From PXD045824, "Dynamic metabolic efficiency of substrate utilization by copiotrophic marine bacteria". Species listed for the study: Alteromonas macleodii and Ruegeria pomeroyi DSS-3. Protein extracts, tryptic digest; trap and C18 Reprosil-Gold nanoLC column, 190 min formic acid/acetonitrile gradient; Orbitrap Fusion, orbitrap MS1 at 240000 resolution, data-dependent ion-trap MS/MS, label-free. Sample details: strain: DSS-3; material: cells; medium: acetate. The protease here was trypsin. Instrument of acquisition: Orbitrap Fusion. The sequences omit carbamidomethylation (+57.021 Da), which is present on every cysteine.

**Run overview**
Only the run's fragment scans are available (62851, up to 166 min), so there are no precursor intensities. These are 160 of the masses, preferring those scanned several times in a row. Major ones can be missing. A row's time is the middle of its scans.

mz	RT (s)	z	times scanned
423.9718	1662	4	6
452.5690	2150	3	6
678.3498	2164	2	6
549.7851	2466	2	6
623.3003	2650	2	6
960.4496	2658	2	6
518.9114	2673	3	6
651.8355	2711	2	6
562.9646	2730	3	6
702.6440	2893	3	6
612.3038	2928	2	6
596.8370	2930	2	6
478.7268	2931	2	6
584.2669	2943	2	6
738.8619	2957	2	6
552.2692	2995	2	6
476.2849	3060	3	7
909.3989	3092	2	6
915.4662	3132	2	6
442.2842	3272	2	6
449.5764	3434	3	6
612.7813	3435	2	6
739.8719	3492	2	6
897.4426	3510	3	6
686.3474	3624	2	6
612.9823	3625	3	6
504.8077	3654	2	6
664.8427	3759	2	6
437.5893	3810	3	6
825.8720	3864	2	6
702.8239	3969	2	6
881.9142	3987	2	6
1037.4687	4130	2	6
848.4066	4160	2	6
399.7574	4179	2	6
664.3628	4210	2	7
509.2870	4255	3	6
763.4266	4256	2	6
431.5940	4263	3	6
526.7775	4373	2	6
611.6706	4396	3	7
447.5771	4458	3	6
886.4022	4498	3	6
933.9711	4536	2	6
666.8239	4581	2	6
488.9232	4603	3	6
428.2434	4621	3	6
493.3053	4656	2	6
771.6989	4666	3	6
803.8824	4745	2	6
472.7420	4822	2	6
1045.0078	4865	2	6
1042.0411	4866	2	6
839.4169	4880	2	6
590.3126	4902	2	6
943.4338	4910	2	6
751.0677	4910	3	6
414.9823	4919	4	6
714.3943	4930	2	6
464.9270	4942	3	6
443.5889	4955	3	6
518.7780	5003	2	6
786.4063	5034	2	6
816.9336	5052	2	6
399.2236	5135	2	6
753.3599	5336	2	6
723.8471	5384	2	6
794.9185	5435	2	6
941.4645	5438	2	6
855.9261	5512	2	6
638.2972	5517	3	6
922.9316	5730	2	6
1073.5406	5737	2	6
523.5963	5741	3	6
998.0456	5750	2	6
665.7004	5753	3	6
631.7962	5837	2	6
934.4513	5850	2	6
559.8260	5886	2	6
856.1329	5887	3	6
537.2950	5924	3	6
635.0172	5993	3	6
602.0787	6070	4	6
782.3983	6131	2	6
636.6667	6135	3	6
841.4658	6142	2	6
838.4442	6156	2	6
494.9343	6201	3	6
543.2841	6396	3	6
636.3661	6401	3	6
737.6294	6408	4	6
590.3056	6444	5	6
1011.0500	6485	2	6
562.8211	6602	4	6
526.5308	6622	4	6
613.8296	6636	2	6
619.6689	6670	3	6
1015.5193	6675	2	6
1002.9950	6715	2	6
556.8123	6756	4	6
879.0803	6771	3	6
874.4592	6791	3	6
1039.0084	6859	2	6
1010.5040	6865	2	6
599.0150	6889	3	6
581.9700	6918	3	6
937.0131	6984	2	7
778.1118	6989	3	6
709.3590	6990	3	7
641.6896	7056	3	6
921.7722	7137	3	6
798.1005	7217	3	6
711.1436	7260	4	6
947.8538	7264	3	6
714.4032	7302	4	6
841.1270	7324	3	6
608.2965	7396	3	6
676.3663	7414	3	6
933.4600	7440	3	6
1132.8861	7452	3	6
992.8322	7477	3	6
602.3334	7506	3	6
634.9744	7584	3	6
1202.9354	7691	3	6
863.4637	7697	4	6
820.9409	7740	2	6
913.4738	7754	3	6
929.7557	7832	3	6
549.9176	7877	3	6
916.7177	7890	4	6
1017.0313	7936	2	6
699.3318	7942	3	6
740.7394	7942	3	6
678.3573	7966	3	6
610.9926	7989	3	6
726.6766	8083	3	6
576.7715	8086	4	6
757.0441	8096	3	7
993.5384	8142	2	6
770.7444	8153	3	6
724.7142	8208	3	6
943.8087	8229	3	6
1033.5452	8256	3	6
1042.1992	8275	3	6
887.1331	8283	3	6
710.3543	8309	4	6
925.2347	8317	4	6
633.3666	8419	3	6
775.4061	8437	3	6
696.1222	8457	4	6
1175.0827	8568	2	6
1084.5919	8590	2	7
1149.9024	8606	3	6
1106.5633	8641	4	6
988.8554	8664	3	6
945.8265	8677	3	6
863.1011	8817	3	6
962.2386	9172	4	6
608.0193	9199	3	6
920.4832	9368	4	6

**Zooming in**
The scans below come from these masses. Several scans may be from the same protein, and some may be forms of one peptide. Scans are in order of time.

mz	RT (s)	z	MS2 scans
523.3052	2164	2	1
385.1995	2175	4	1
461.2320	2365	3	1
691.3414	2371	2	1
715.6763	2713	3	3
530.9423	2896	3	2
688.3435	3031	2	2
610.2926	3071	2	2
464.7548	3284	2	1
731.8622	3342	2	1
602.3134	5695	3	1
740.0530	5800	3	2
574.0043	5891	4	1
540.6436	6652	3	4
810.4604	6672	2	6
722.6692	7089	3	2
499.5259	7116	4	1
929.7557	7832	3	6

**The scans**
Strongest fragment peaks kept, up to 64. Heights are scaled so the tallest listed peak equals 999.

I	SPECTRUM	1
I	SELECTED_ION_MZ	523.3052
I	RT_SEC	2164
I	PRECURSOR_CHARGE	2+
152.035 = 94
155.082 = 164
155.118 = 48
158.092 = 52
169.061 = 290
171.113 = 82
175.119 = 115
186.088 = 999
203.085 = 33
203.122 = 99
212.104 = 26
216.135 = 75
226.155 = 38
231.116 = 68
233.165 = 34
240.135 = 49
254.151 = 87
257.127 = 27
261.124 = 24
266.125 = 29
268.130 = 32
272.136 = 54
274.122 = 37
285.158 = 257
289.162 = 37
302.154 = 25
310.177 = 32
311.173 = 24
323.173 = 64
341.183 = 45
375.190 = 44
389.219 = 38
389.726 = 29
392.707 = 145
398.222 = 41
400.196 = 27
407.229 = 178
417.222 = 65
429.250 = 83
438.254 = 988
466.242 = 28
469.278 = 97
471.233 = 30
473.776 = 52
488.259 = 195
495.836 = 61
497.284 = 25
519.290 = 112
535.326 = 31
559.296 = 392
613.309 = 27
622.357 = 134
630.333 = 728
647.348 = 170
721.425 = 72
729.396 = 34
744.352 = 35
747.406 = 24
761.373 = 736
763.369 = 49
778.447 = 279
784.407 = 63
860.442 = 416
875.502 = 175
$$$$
Candidates, best first:
* VAPGVSKPYK | confident, 99%
Identified fragments: b2 at 171.11 | internal PGV at 254.15 | y2 at 310.18 | internal PGVS at 341.18 | y3-18 at 389.22 | y7^2 at 389.73 | y3 at 407.23 | y8-18^2 at 429.25 | y8^2 at 438.25 | internal PGVSK at 469.28 | y9^2 at 473.78 | y4 at 535.33 | y5 at 622.36 | y6 at 721.43 | y7 at 778.45 | y8 at 875.50
Probable co-eluting peptide: GQVMAAAQNR, 2+, precursor 523.26. Ions: y1 at 175.12 | b2 at 186.09 | b3 at 285.16 | y2 at 289.16 | y3 at 417.22 | y4 at 488.26 | y5 at 559.30 | y6 at 630.33 | y7 at 761.37 | y8 at 860.44

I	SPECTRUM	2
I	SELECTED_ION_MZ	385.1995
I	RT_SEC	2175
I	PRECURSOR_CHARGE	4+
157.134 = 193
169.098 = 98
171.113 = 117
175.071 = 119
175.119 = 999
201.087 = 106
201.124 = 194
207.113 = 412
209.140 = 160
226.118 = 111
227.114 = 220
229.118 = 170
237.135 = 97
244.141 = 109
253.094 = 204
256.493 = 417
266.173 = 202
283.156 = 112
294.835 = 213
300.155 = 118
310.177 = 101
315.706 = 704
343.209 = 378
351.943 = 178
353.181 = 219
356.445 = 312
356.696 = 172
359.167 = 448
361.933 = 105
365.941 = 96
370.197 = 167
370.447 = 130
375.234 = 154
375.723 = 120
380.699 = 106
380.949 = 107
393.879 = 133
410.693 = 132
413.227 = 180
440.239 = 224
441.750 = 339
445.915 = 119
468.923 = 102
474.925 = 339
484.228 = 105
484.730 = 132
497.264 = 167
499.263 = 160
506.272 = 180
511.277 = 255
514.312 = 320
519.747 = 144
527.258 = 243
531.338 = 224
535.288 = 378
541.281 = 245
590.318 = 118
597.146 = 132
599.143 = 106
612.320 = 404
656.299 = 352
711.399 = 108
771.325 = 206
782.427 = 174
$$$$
Candidates, best first:
* DSRPAEDHVSIRR | confident, 99%
Identified fragments: internal PA at 169.10 | a2 at 175.07 | y1 at 175.12 | internal AE at 201.09 | internal SI at 201.12 | internal HV-28 at 209.14 | internal HV at 237.14 | internal SR at 244.14 | internal DH at 253.09 | y6^3 at 256.49 | y4^2 at 266.17 | y7^3 at 294.84 | y5^2 at 315.71 | y12^4 at 356.45 | y12^4 M+1 at 356.70 | b3 at 359.17 | y6-18^2 at 375.23 | y6-17^2 at 375.72 | parent-18^4 at 380.70 | parent-17^4 at 380.95 | y10^3 at 393.88 | y7^2 at 441.75 | y11^3 at 445.92 | y12^3 at 474.93 | y8-18^2 at 497.26 | a5 at 499.26 | y8^2 at 506.27 | y4-17 at 514.31 | b5 at 527.26 | y4 at 531.34 | y10^2 at 590.32 | b6 at 656.30 | b7 at 771.33

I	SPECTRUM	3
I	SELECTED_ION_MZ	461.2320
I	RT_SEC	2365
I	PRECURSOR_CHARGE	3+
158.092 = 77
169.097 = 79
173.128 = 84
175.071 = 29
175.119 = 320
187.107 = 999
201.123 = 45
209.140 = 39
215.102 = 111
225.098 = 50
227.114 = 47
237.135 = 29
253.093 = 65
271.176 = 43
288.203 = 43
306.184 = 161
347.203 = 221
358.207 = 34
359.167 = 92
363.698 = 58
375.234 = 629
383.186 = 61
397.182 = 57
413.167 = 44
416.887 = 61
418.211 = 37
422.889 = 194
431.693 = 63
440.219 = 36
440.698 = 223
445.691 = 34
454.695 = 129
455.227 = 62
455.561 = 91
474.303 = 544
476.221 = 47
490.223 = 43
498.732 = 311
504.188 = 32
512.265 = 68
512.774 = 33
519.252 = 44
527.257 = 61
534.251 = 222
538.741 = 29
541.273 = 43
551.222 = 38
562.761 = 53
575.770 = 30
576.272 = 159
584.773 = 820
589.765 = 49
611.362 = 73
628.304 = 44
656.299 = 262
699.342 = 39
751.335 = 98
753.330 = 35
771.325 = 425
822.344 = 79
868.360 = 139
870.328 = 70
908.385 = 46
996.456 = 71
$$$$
Relative to scan 2, this peptide measures about 156.09 Da lighter. The peaks in common include scan 2's b3, b5, b6, b7 and y1. Moved by the same mass, divided by the ion's charge: that scan's y4 to 375.23 (y3 here), y7^2 to 363.70 (y6^2 here), y10^2 to 512.27 (y9^2 here), y12^3 to 422.89 (y11^3 here).
Candidates, best first:
* DSRPAEDHVSIR | confident, 99%
Identified fragments: y1-17 at 158.09 | internal PA at 169.10 | internal SI-28 at 173.13 | a2 at 175.07 | y1 at 175.12 | internal VS at 187.11 | internal SI at 201.12 | internal HV-28 at 209.14 | internal DH-28 at 225.10 | internal HV at 237.14 | internal DH at 253.09 | y2-17 at 271.18 | y2 at 288.20 | y5^2 at 306.18 | y3-17 at 358.21 | b3 at 359.17 | y6^2 at 363.70 | y3 at 375.23 | internal PAED at 413.17 | y11^3 at 422.89 | b8-18^2 at 445.69 | b8^2 at 454.70 | parent-18^3 at 455.23 | parent-17^3 at 455.56 | y4 at 474.30 | y9^2 at 512.27 | b5 at 527.26 | b10-18^2 at 538.74 | y5 at 611.36 | a6 at 628.30 | b6 at 656.30 | b7 at 771.33 | b8 at 908.39

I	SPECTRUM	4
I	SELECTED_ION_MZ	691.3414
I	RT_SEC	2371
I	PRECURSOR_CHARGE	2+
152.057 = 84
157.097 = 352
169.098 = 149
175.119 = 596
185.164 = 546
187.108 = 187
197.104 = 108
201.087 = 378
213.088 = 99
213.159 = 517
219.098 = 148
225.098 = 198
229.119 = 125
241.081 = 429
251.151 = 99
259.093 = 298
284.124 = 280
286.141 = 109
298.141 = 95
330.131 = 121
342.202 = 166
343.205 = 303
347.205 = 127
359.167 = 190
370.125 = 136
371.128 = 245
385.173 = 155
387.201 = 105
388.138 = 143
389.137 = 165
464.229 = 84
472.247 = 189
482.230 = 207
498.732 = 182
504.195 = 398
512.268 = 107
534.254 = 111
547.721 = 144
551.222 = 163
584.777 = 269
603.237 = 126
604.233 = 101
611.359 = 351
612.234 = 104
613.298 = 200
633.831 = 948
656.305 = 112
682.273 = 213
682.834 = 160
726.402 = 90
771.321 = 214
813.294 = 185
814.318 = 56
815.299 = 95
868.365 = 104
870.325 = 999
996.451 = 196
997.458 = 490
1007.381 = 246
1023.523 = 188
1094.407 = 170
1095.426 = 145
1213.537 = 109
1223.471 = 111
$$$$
The same neutral mass as scan 3, in a different charge state and at about the same time. Shared peaks include scan 3's b3, b6, b7, y1, y5 and y9^2.
Candidates, best first:
* DSRPAEDHVSIR | probable, 90%
Identified fragments: y1 at 175.12 | internal PAE at 298.14 | b3 at 359.17 | y9^2 at 512.27 | y5 at 611.36 | y11^2 at 633.83 | b6 at 656.31 | parent-17^2 at 682.83 | y6 at 726.40 | b7 at 771.32 | y9 at 1023.52
Probable co-eluting peptide: GVESHGMMCSER, 2+, precursor 690.28. Ions: b2 at 157.10 | b3 at 286.14 | y4 at 551.22 | y7 at 870.33 | y8 at 1007.38

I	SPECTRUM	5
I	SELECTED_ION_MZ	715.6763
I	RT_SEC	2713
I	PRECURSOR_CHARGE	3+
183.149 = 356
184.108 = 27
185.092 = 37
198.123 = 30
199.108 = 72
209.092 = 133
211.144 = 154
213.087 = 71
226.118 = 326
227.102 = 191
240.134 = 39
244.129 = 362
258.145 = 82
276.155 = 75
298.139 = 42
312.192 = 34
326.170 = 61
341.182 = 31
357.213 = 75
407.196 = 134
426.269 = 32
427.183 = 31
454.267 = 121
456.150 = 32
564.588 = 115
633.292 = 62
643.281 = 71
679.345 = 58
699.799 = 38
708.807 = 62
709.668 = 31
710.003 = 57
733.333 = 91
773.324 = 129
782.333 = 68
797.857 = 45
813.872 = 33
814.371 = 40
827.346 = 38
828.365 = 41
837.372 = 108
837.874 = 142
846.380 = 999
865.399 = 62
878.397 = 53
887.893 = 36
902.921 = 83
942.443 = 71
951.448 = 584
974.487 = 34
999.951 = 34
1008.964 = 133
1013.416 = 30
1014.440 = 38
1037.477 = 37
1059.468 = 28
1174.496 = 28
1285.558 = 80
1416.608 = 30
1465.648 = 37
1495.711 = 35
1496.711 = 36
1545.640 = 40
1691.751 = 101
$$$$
Candidates, best first: not identified

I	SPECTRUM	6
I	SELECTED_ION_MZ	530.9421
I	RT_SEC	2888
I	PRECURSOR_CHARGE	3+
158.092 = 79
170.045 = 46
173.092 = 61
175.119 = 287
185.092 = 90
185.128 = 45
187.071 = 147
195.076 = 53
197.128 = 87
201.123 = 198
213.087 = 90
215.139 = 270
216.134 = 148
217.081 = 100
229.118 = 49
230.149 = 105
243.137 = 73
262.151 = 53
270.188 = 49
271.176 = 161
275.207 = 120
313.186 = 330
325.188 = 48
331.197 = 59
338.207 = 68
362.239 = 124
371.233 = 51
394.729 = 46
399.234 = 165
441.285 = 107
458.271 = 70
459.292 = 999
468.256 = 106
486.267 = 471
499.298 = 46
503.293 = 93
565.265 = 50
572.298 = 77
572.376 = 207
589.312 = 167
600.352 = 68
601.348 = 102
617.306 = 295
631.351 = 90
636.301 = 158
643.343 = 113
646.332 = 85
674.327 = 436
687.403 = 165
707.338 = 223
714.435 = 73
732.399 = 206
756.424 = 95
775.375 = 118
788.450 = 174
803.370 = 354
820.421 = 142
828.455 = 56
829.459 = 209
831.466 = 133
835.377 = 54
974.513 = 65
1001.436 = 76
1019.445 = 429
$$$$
Candidates, best first:
* RLESMGETDIPSKK | confident, 99%
Identified fragments: internal PS at 185.09 | internal GE at 187.07 | internal DI-28 at 201.12 | internal SK at 216.13 | internal ES at 217.08 | internal DI at 229.12 | y4^2 at 230.15 | b2 at 270.19 | y2 at 275.21 | internal PSK at 313.19 | y3 at 362.24 | y7^2 at 394.73 | b3 at 399.23 | y4-18 at 441.29 | a4 at 458.27 | y4 at 459.29 | b4-18 at 468.26 | b4 at 486.27 | y5 at 572.38 | a5 at 589.31 | b5 at 617.31 | a6 at 646.33 | b6 at 674.33 | y6 at 687.40 | a7 at 775.38 | y7 at 788.45 | b7 at 803.37 | y9 at 974.51 | b9-18 at 1001.44 | b9 at 1019.45

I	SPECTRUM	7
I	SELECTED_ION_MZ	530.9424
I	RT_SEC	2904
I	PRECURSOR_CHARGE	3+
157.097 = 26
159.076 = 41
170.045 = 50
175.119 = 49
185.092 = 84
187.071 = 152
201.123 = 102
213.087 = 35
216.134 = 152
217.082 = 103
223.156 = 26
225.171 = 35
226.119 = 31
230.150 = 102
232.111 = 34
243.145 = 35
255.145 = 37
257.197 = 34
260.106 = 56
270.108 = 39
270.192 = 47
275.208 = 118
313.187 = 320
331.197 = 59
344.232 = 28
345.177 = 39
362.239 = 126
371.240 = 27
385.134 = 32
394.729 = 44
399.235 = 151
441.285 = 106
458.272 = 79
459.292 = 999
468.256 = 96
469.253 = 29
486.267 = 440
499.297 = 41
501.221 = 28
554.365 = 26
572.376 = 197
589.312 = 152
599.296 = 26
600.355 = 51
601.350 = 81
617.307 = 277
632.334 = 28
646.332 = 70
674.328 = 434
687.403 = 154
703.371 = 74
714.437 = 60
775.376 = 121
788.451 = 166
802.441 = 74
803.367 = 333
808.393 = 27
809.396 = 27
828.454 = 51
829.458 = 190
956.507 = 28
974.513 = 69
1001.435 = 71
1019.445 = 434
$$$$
The same precursor as scan 6 and at about the same time. The peaks in common include scan 6's y3, y4, y4^2, y5, y6, y7, y7^2 and y9.
Candidates, best first:
* RLESMGETDIPSKK | confident, 99%
Identified fragments: internal PS-28 at 157.10 | internal GE-28 at 159.08 | internal PS at 185.09 | internal GE at 187.07 | internal SK at 216.13 | internal ES at 217.08 | y4^2 at 230.15 | y2-18 at 257.20 | b2 at 270.19 | y2 at 275.21 | internal PSK at 313.19 | y3-18 at 344.23 | y3 at 362.24 | a3 at 371.24 | y7^2 at 394.73 | b3 at 399.24 | y4-18 at 441.29 | a4 at 458.27 | y4 at 459.29 | b4-18 at 468.26 | b4 at 486.27 | b9-18^2 at 501.22 | y5-18 at 554.37 | y5 at 572.38 | a5 at 589.31 | b5-18 at 599.30 | b5 at 617.31 | a6 at 646.33 | b6 at 674.33 | y6 at 687.40 | a7 at 775.38 | y7 at 788.45 | b7 at 803.37 | y9-18 at 956.51 | y9 at 974.51 | b9-18 at 1001.44 | b9 at 1019.45

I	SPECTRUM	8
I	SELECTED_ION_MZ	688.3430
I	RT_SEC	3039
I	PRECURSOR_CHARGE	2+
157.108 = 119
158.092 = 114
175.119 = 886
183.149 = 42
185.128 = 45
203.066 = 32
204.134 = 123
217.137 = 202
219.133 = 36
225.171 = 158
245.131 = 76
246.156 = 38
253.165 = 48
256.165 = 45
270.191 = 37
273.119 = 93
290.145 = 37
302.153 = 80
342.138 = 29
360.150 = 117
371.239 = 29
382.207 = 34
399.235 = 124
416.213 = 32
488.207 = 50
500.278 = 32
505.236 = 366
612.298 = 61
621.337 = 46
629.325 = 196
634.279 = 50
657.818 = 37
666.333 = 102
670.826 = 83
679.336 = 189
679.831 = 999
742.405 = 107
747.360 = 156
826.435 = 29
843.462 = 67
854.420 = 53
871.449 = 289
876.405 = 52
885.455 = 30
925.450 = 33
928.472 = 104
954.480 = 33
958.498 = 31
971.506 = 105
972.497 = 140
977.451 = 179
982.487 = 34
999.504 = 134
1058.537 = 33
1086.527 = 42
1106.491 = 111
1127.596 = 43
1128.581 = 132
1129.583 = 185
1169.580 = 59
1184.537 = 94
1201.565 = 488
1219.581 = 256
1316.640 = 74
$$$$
Candidates, best first:
* RLETEIEGASDR | confident, 99%
Identified fragments: y1-18 at 157.11 | y1-17 at 158.09 | y1 at 175.12 | internal SD at 203.07 | b2-17 at 253.17 | b2 at 270.19 | y2-17 at 273.12 | y2 at 290.15 | y3-17 at 360.15 | a3 at 371.24 | b3-17 at 382.21 | b3 at 399.24 | y5-17 at 488.21 | b4 at 500.28 | y5 at 505.24 | b5-17 at 612.30 | b5 at 629.33 | y6 at 634.28 | parent-18^2 at 679.34 | parent-17^2 at 679.83 | b6 at 742.41 | y7 at 747.36 | b7-17 at 854.42 | b7 at 871.45 | y8 at 876.41 | b8 at 928.47 | a9 at 971.51 | y9 at 977.45 | b9-17 at 982.49 | b9 at 999.50 | a10 at 1058.54 | b10 at 1086.53 | y10 at 1106.49 | b11-17 at 1184.54 | b11 at 1201.57 | y11 at 1219.58

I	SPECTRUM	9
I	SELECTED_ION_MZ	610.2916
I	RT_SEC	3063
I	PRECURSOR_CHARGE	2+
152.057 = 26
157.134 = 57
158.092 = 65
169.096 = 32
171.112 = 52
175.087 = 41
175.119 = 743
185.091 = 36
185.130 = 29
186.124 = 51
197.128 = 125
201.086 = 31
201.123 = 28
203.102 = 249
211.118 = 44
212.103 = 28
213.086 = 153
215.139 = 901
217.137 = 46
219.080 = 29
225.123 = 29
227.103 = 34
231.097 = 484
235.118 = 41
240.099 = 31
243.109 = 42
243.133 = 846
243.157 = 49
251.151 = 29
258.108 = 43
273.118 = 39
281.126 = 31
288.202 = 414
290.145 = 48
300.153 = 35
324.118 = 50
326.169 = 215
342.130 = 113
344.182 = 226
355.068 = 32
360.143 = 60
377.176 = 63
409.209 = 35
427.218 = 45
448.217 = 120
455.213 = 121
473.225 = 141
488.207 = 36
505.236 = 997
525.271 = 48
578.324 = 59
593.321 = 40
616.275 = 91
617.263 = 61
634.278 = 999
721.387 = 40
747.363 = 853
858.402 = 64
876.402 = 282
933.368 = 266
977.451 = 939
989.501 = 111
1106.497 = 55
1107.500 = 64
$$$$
Relative to scan 8, this peptide measures about 156.10 Da lighter. The peaks in common include that scan's y1, y2, y5, y6, y7, y8, y9 and y10. Moved by the same mass: scan 8's b3 to 243.13 (b2 here), b4 to 344.18 (b3 here), b5 to 473.23 (b4 here).
Candidates, best first:
* LETEIEGASDR | confident, 99%
Identified fragments: y1-17 at 158.09 | y1 at 175.12 | internal ET-28 at 203.10 | internal ET-18 at 213.09 | a2 at 215.14 | b2-18 at 225.12 | internal ET at 231.10 | internal EGA-18 at 240.10 | b2 at 243.13 | internal EGA at 258.11 | y2-17 at 273.12 | y2 at 290.15 | internal IEG at 300.15 | b3-18 at 326.17 | b3 at 344.18 | y3 at 377.18 | y4 at 448.22 | b4-18 at 455.21 | b4 at 473.23 | y5-17 at 488.21 | y5 at 505.24 | y6-18 at 616.28 | y6 at 634.28 | y7 at 747.36 | y8-18 at 858.40 | y8 at 876.40 | y9 at 977.45 | y10 at 1106.50 | y10 M+1 at 1107.50

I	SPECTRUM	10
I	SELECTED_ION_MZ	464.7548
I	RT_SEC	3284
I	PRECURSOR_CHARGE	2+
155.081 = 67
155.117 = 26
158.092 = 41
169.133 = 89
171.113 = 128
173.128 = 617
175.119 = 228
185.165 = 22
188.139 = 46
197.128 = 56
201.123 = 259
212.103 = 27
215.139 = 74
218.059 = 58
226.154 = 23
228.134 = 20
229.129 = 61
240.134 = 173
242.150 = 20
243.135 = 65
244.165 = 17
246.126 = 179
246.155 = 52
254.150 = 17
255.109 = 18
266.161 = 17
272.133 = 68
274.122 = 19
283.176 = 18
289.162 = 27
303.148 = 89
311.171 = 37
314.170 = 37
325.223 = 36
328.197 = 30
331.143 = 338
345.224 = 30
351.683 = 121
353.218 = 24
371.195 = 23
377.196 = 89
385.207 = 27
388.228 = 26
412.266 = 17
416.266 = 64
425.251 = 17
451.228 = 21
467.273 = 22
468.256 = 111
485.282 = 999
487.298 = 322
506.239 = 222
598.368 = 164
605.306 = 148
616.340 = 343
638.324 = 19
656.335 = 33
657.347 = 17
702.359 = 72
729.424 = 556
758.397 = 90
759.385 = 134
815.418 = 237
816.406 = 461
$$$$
Candidates, best first:
* LGCIPVNR | confident, 99%
Identified fragments: y1-17 at 158.09 | b2 at 171.11 | y1 at 175.12 | y2-17 at 272.13 | y2 at 289.16 | a3 at 303.15 | internal PVN at 311.17 | b3 at 331.14 | y3 at 388.23 | y4-18 at 467.27 | y4-17 at 468.26 | y4 at 485.28 | y5 at 598.37 | y6 at 758.40 | y7 at 815.42
Probable co-eluting peptide: TVIEAAVAR, 2+, precursor 465.27. Ions: b2 at 201.12 | y2 at 246.16 | y3 at 345.22 | y5 at 487.30 | y6 at 616.34 | y7 at 729.42

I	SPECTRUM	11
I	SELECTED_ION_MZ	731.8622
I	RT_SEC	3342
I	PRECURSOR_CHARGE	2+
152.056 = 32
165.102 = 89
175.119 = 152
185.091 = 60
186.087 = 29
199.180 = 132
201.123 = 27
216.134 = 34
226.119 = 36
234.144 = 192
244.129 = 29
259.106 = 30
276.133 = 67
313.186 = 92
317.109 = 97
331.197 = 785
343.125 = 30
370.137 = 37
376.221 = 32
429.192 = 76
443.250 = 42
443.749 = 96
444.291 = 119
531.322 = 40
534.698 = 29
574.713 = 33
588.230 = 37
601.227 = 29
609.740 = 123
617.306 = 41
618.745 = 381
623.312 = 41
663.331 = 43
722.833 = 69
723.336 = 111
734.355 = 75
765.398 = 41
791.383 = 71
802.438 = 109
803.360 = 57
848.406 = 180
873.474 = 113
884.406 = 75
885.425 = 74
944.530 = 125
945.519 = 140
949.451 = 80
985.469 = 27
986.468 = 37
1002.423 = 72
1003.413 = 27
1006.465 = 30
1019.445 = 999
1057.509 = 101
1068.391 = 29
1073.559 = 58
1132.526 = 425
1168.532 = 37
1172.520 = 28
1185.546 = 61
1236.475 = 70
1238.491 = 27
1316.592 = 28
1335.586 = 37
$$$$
Against scan 6, this peptide measures about 128.09 Da lighter. The peaks in common include scan 6's b5 and b9. Moved by the same mass: scan 6's y3 to 234.14 (y2 here), y4 to 331.20 (y3 here).
Candidates, best first:
* RLESMGETDIPSK | confident, 99%
Identified fragments: internal PS at 185.09 | y2-18 at 216.13 | y2 at 234.14 | y3-18 at 313.19 | y3 at 331.20 | b5 at 617.31 | b9-17 at 1002.42 | b9 at 1019.45 | b10 at 1132.53
Probable co-eluting peptide: SGGDAEAAAAELRDK, 2+, precursor 730.85. Ions: b4 at 317.11 | y4 at 531.32 | y7 at 802.44 | y8 at 873.47 | y10 at 1073.56

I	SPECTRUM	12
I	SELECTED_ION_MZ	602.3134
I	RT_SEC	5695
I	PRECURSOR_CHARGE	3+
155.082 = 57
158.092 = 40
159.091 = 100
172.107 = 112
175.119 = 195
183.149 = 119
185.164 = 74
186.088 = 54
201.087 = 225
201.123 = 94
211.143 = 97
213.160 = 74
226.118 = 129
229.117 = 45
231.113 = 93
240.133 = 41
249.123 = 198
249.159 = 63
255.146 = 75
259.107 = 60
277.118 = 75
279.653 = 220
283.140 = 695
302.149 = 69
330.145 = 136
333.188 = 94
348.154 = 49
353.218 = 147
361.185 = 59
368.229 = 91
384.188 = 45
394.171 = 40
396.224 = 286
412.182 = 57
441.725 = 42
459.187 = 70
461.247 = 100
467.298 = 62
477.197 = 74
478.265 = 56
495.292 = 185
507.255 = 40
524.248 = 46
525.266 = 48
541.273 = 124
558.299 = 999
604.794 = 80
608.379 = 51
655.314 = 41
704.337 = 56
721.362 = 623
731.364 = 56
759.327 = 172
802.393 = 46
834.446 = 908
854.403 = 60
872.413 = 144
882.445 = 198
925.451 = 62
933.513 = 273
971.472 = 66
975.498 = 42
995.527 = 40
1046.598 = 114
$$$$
Candidates, best first:
* EFAEPGQLVIYPQGTR | confident, 99%
Identified fragments: internal PG at 155.08 | y1-17 at 158.09 | y1 at 175.12 | internal LV-28 at 185.16 | internal GQ at 186.09 | internal AE at 201.09 | internal LV at 213.16 | internal PQ at 226.12 | a2 at 249.12 | b2-18 at 259.11 | b2 at 277.12 | y5^2 at 279.65 | internal PGQ at 283.14 | b3-18 at 330.15 | y3 at 333.19 | b3 at 348.15 | y6^2 at 361.19 | internal PQGT at 384.19 | internal PGQL at 396.22 | internal EPGQ at 412.18 | b4-18 at 459.19 | y4 at 461.25 | b4 at 477.20 | internal PGQLV at 495.29 | y5-17 at 541.27 | y5 at 558.30 | internal PGQLVI at 608.38 | y6-17 at 704.34 | y6 at 721.36 | b7 at 759.33 | y7 at 834.45 | b8-18 at 854.40 | b8 at 872.41 | y8 at 933.51 | y9 at 1046.60

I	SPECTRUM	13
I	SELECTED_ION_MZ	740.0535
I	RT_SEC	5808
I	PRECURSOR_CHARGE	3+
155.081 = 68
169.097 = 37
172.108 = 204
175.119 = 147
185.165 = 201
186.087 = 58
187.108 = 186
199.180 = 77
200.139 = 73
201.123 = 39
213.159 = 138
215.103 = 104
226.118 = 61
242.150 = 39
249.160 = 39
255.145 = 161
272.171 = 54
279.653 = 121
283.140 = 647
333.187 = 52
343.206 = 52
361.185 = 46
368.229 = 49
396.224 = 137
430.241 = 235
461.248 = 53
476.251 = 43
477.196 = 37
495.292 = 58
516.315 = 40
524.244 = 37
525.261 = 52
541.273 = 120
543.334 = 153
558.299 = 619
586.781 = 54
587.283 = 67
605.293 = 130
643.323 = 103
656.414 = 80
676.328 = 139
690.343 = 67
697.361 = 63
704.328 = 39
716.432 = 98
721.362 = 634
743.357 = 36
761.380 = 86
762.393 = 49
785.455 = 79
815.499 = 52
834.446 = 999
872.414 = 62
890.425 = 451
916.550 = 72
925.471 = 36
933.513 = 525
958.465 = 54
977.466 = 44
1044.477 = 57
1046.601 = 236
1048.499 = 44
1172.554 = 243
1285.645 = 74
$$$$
Relative to scan 12, the neutral mass is about 413.22 Da heavier. The peaks in common include that scan's y4, y5, y5^2, y6, y6^2, y7, y8 and y9. Shifted by that mass: scan 12's b2 to 690.34 (b6 here), b3 to 761.38 (b7 here), b4 to 890.43 (b8 here), b7 to 1172.55 (b11 here), b8 to 1285.65 (b12 here).
Candidates, best first:
* DVAKEFAEPGQLVIYPQGTR | confident, 99%
Identified fragments: internal PG at 155.08 | y1 at 175.12 | internal LV-28 at 185.17 | internal GQ at 186.09 | a2 at 187.11 | internal AK at 200.14 | internal LV at 213.16 | b2 at 215.10 | internal PQ at 226.12 | internal QL at 242.15 | y5^2 at 279.65 | internal PGQ at 283.14 | y3 at 333.19 | y6^2 at 361.19 | b4-18 at 396.22 | y4 at 461.25 | internal AKEF at 476.25 | internal EFAE at 477.20 | internal PGQLV at 495.29 | b5-18 at 525.26 | y5-17 at 541.27 | y5 at 558.30 | b11^2 at 586.78 | b11^2 M+1 at 587.28 | b12^2 at 643.32 | b6 at 690.34 | y6-17 at 704.33 | y6 at 721.36 | b7 at 761.38 | y7 at 834.45 | b8-18 at 872.41 | b8 at 890.43 | y8 at 933.51 | y9 at 1046.60 | b11 at 1172.55 | b12 at 1285.65
Probable co-eluting peptide: ILQGTVTSDANAQTVTVLVER, 3+, precursor 739.07. Ions: y4 at 516.32 | y6 at 716.43 | y7 at 815.50 | y8 at 916.55

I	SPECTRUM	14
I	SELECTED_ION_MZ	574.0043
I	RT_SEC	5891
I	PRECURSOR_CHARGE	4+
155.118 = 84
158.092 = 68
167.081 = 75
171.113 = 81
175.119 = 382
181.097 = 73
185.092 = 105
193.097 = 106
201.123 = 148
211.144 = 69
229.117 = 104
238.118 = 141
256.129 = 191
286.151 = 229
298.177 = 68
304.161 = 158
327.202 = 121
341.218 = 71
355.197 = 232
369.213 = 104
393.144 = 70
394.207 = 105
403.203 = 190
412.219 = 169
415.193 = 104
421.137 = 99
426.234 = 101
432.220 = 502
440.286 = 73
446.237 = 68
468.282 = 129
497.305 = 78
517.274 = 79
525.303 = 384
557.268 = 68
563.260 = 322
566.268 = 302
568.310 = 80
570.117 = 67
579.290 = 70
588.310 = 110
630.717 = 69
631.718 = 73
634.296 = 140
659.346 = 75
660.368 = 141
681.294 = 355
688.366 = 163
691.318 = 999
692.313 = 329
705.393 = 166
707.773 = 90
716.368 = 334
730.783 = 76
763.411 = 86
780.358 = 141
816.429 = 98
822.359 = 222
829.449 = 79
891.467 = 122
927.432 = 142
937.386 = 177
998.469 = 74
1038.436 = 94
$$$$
Candidates, best first: unknown

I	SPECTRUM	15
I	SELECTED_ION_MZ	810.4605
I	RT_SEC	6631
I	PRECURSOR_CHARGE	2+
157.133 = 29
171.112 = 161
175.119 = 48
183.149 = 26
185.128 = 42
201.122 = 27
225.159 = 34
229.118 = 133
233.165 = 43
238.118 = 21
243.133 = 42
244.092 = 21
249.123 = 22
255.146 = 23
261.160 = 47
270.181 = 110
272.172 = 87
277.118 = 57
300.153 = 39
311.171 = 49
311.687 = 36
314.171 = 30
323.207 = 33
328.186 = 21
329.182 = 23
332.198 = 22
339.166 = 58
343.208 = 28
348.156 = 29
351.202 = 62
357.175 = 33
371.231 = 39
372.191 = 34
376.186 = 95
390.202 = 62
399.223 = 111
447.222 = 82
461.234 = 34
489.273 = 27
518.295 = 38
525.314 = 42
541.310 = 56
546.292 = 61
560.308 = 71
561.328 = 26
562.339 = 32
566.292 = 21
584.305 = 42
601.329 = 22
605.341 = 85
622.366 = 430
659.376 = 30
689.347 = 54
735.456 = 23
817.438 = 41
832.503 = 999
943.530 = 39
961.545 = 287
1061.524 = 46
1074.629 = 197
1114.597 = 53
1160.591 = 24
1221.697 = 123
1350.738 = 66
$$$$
Candidates, best first:
* AVVEFLEPIPPGVPR | confident, 99%
Identified fragments: b2 at 171.11 | y1 at 175.12 | internal VE-28 at 201.12 | internal VE at 229.12 | internal FL-28 at 233.17 | internal LE at 243.13 | internal EF-28 at 249.12 | y2-17 at 255.15 | internal FL at 261.16 | b3 at 270.18 | y2 at 272.17 | internal EF at 277.12 | internal VVE at 328.19 | internal PPGV at 351.20 | a4 at 371.23 | internal EFL-18 at 372.19 | internal VEF at 376.19 | internal EFL at 390.20 | b4 at 399.22 | internal VEFL at 489.27 | a5 at 518.30 | y5 at 525.31 | b5 at 546.29 | y6-17 at 605.34 | y6 at 622.37 | b6 at 659.38 | y7 at 735.46 | y8 at 832.50 | y9-18 at 943.53 | y9 at 961.55 | y10 at 1074.63 | y11 at 1221.70 | y12 at 1350.74
Probable co-eluting peptide: EGGIQVPSATINGSPTVDELEALK, 3+, precursor 809.09. Ions: b3 at 244.09 | b4 at 357.18 | b6 at 584.31 | y10 at 1114.60

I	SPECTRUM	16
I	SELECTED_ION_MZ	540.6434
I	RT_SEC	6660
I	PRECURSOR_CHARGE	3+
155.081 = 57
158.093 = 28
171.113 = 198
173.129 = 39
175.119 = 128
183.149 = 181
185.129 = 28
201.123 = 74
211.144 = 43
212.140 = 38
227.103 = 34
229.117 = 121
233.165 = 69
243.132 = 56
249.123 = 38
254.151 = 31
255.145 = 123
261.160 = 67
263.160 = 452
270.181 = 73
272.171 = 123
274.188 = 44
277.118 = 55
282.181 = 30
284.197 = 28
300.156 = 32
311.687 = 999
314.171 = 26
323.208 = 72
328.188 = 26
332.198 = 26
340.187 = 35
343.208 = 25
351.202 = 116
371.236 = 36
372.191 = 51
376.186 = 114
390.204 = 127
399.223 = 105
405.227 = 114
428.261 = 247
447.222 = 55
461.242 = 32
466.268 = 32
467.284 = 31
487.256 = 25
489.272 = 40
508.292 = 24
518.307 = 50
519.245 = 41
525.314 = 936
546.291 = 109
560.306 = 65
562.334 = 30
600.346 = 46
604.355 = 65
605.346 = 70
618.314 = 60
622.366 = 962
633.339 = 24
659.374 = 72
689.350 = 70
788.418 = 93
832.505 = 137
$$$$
Same neutral mass as scan 15, in a different charge state and at about the same time. Recurring here: scan 15's b4, b5, b6, y1, y2, y5, y6 and y8.
Candidates, best first:
* AVVEFLEPIPPGVPR | confident, 99%
Identified fragments: internal PG at 155.08 | y1-17 at 158.09 | b2 at 171.11 | y1 at 175.12 | internal PI-28 at 183.15 | internal VE-28 at 201.12 | internal PI at 211.14 | internal EP at 227.10 | internal VE at 229.12 | internal FL-28 at 233.17 | internal LE at 243.13 | internal EF-28 at 249.12 | internal PGV at 254.15 | y2-17 at 255.15 | internal FL at 261.16 | y5^2 at 263.16 | b3 at 270.18 | y2 at 272.17 | internal EF at 277.12 | y6^2 at 311.69 | internal VVE at 328.19 | internal LEP at 340.19 | internal PPGV at 351.20 | y3 at 371.24 | internal EFL-18 at 372.19 | internal VEF at 376.19 | internal EFL at 390.20 | b4 at 399.22 | y4 at 428.26 | internal FLEP at 487.26 | internal VEFL at 489.27 | y5-17 at 508.29 | internal EFLE at 519.25 | y5 at 525.31 | b5 at 546.29 | y6-17 at 605.35 | y6 at 622.37 | b6 at 659.37 | b7 at 788.42 | y8 at 832.51

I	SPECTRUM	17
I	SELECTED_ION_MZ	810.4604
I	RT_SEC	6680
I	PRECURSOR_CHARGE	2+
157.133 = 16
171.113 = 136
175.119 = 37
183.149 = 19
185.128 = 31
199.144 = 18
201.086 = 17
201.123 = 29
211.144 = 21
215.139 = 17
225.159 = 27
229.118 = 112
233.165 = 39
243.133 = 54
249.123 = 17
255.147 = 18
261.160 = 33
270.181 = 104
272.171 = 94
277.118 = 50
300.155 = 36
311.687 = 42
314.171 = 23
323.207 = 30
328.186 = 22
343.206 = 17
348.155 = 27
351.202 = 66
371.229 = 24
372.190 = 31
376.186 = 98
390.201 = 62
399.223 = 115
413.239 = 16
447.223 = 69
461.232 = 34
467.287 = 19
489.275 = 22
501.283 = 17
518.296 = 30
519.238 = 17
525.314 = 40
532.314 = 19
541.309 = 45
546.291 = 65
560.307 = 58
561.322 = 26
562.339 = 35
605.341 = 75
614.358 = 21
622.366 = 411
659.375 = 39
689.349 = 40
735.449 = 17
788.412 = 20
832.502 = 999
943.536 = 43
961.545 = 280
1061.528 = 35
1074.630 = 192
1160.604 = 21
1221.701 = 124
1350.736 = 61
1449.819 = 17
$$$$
Same precursor as scan 15. The peaks in common include that scan's y5, y6, y7, y8, y9, y10, y11 and y12.
Candidates, best first:
* AVVEFLEPIPPGVPR | confident, 99%
Identified fragments: b2 at 171.11 | y1 at 175.12 | internal PI-28 at 183.15 | internal VV at 199.14 | internal VE-28 at 201.12 | internal PI at 211.14 | internal LE-28 at 215.14 | internal VE at 229.12 | internal FL-28 at 233.17 | internal LE at 243.13 | internal EF-28 at 249.12 | y2-17 at 255.15 | internal FL at 261.16 | b3 at 270.18 | y2 at 272.17 | internal EF at 277.12 | internal VVE at 328.19 | internal PPGV at 351.20 | a4 at 371.23 | internal EFL-18 at 372.19 | internal VEF at 376.19 | internal EFL at 390.20 | b4 at 399.22 | a5 at 518.30 | y5 at 525.31 | b5 at 546.29 | y6-17 at 605.34 | y6 at 622.37 | b6 at 659.38 | y7 at 735.45 | b7 at 788.41 | y8 at 832.50 | y9-18 at 943.54 | y9 at 961.55 | y10 at 1074.63 | y11 at 1221.70 | y12 at 1350.74 | y13 at 1449.82

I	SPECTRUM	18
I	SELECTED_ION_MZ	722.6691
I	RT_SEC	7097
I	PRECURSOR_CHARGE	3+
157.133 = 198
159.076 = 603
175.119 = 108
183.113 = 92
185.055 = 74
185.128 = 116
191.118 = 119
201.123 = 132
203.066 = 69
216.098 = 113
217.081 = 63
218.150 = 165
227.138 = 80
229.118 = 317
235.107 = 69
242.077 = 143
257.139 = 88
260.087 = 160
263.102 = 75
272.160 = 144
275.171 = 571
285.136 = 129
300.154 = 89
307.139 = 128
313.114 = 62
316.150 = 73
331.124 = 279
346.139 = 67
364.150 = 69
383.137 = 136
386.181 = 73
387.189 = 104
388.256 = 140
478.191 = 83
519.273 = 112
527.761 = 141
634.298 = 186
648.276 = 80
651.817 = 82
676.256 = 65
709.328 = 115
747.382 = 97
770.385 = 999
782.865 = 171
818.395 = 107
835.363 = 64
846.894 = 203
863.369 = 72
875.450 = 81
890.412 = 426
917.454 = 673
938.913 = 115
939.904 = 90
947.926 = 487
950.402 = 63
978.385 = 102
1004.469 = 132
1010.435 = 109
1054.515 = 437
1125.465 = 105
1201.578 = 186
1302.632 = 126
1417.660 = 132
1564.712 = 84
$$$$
Candidates, best first: unidentified

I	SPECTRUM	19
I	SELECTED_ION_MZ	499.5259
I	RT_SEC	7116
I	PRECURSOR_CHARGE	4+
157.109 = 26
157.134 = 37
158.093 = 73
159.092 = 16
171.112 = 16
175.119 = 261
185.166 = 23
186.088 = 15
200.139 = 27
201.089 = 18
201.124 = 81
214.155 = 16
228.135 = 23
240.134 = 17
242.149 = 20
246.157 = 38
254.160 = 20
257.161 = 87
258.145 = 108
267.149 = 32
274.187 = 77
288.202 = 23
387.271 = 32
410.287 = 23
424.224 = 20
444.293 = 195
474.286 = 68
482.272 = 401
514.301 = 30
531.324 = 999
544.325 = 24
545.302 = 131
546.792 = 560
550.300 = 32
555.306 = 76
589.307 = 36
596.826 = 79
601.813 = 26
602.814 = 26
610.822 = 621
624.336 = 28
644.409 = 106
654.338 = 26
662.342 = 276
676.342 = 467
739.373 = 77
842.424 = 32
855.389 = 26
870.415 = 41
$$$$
Candidates, best first:
* RPIDPERIDQMISGIVR | confident, 99%
Identified fragments: y1-18 at 157.11 | y1-17 at 158.09 | internal GI at 171.11 | y1 at 175.12 | internal IS at 201.12 | internal ISG-18 at 240.13 | b2 at 254.16 | y2-17 at 257.16 | internal ISG at 258.15 | y2 at 274.19 | y3 at 387.27 | b7-17^2 at 424.22 | y4 at 444.29 | b4 at 482.27 | y5-17 at 514.30 | y5 at 531.32 | b9^2 at 546.79 | b10-18^2 at 601.81 | b10^2 at 610.82 | y6 at 644.41 | b11^2 at 676.34 | internal PERIDQ at 739.37

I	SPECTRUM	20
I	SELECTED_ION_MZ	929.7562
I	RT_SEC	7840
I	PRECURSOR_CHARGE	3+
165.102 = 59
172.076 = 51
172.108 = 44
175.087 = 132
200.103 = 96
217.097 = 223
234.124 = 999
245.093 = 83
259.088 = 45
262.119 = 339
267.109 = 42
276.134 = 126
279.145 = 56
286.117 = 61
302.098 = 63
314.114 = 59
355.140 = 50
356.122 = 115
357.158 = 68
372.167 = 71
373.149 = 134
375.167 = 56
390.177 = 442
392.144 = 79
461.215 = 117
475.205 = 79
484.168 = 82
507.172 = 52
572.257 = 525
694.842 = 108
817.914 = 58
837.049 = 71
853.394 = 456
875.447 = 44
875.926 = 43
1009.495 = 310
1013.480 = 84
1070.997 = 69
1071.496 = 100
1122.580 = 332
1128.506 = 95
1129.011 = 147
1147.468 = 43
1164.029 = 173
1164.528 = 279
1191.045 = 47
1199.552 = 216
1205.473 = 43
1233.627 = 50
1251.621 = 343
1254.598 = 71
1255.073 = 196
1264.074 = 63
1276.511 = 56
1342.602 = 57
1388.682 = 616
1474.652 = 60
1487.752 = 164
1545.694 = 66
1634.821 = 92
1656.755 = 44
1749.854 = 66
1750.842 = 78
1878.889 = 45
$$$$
Candidates, best first:
* NFQAADDFEDFVHELRPPSPPTEE | confident, 99%
Identified fragments: internal QA-28 at 172.11 | internal QA at 200.10 | a2 at 234.12 | b2-17 at 245.09 | b2 at 262.12 | internal HE at 267.11 | internal FQ at 276.13 | internal ADD at 302.10 | b3-18 at 372.17 | b3-17 at 373.15 | b3 at 390.18 | internal DFE at 392.14 | b4 at 461.22 | y4 at 475.21 | internal DDFE at 507.17 | y5 at 572.26 | y12^2 at 694.84 | y14^2 at 817.91 | y8 at 853.39 | y9 at 1009.50 | y17^2 at 1013.48 | y18^2 at 1071.00 | y18^2 M+1 at 1071.50 | y10 at 1122.58 | y19^2 at 1128.51 | y19^2 M+1 at 1129.01 | y20^2 at 1164.03 | y20^2 M+1 at 1164.53 | y21^2 at 1199.55 | y11 at 1251.62 | y22-17^2 at 1255.07 | y12 at 1388.68 | y13 at 1487.75 | y14 at 1634.82 | y15 at 1749.85 | y15 M+1 at 1750.84 | y16 at 1878.89

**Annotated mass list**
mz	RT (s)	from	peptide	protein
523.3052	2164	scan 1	VAPGVSKPYK	Acyltransferase family protein (Q5LXD2)
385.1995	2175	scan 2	DSRPAEDHVSIRR	nrdR
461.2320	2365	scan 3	DSRPAEDHVSIR	nrdR
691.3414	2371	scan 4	DSRPAEDHVSIR	nrdR
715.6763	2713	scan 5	unknown	-
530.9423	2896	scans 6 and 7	RLESMGETDIPSKK	nrdR
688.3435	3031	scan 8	RLETEIEGASDR	Acyltransferase family protein (Q5LXD2)
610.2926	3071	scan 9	LETEIEGASDR	Acyltransferase family protein (Q5LXD2)
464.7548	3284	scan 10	LGCIPVNR	Acyltransferase family protein (Q5LXD2)
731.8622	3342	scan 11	RLESMGETDIPSK	nrdR
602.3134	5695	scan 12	EFAEPGQLVIYPQGTR	Acyltransferase family protein (Q5LXD2)
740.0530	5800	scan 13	DVAKEFAEPGQLVIYPQGTR	Acyltransferase family protein (Q5LXD2)
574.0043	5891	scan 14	unknown	-
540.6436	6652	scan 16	AVVEFLEPIPPGVPR	Acyltransferase family protein (Q5LXD2)
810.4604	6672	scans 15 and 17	AVVEFLEPIPPGVPR	Acyltransferase family protein (Q5LXD2)
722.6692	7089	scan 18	unknown	-
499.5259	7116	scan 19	RPIDPERIDQMISGIVR	nrdR
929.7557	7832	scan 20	NFQAADDFEDFVHELRPPSPPTEE	nrdR

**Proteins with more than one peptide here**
- Scans 1, 8, 9, 10, 12, 13, 15, 16 and 17: 7 peptides of Acyltransferase family protein (SPO0339, Q5LXD2). These scans cover residues 114-121, 134-163, 200-214 and 220-231 of its 243 residues.
- Scans 2, 3, 4, 6, 7, 11, 19 and 20: 6 peptides of Transcriptional repressor NrdR (nrdR, Q5LSL4). These scans cover residues 15-27, 77-107 and 133-156 of its 156 residues.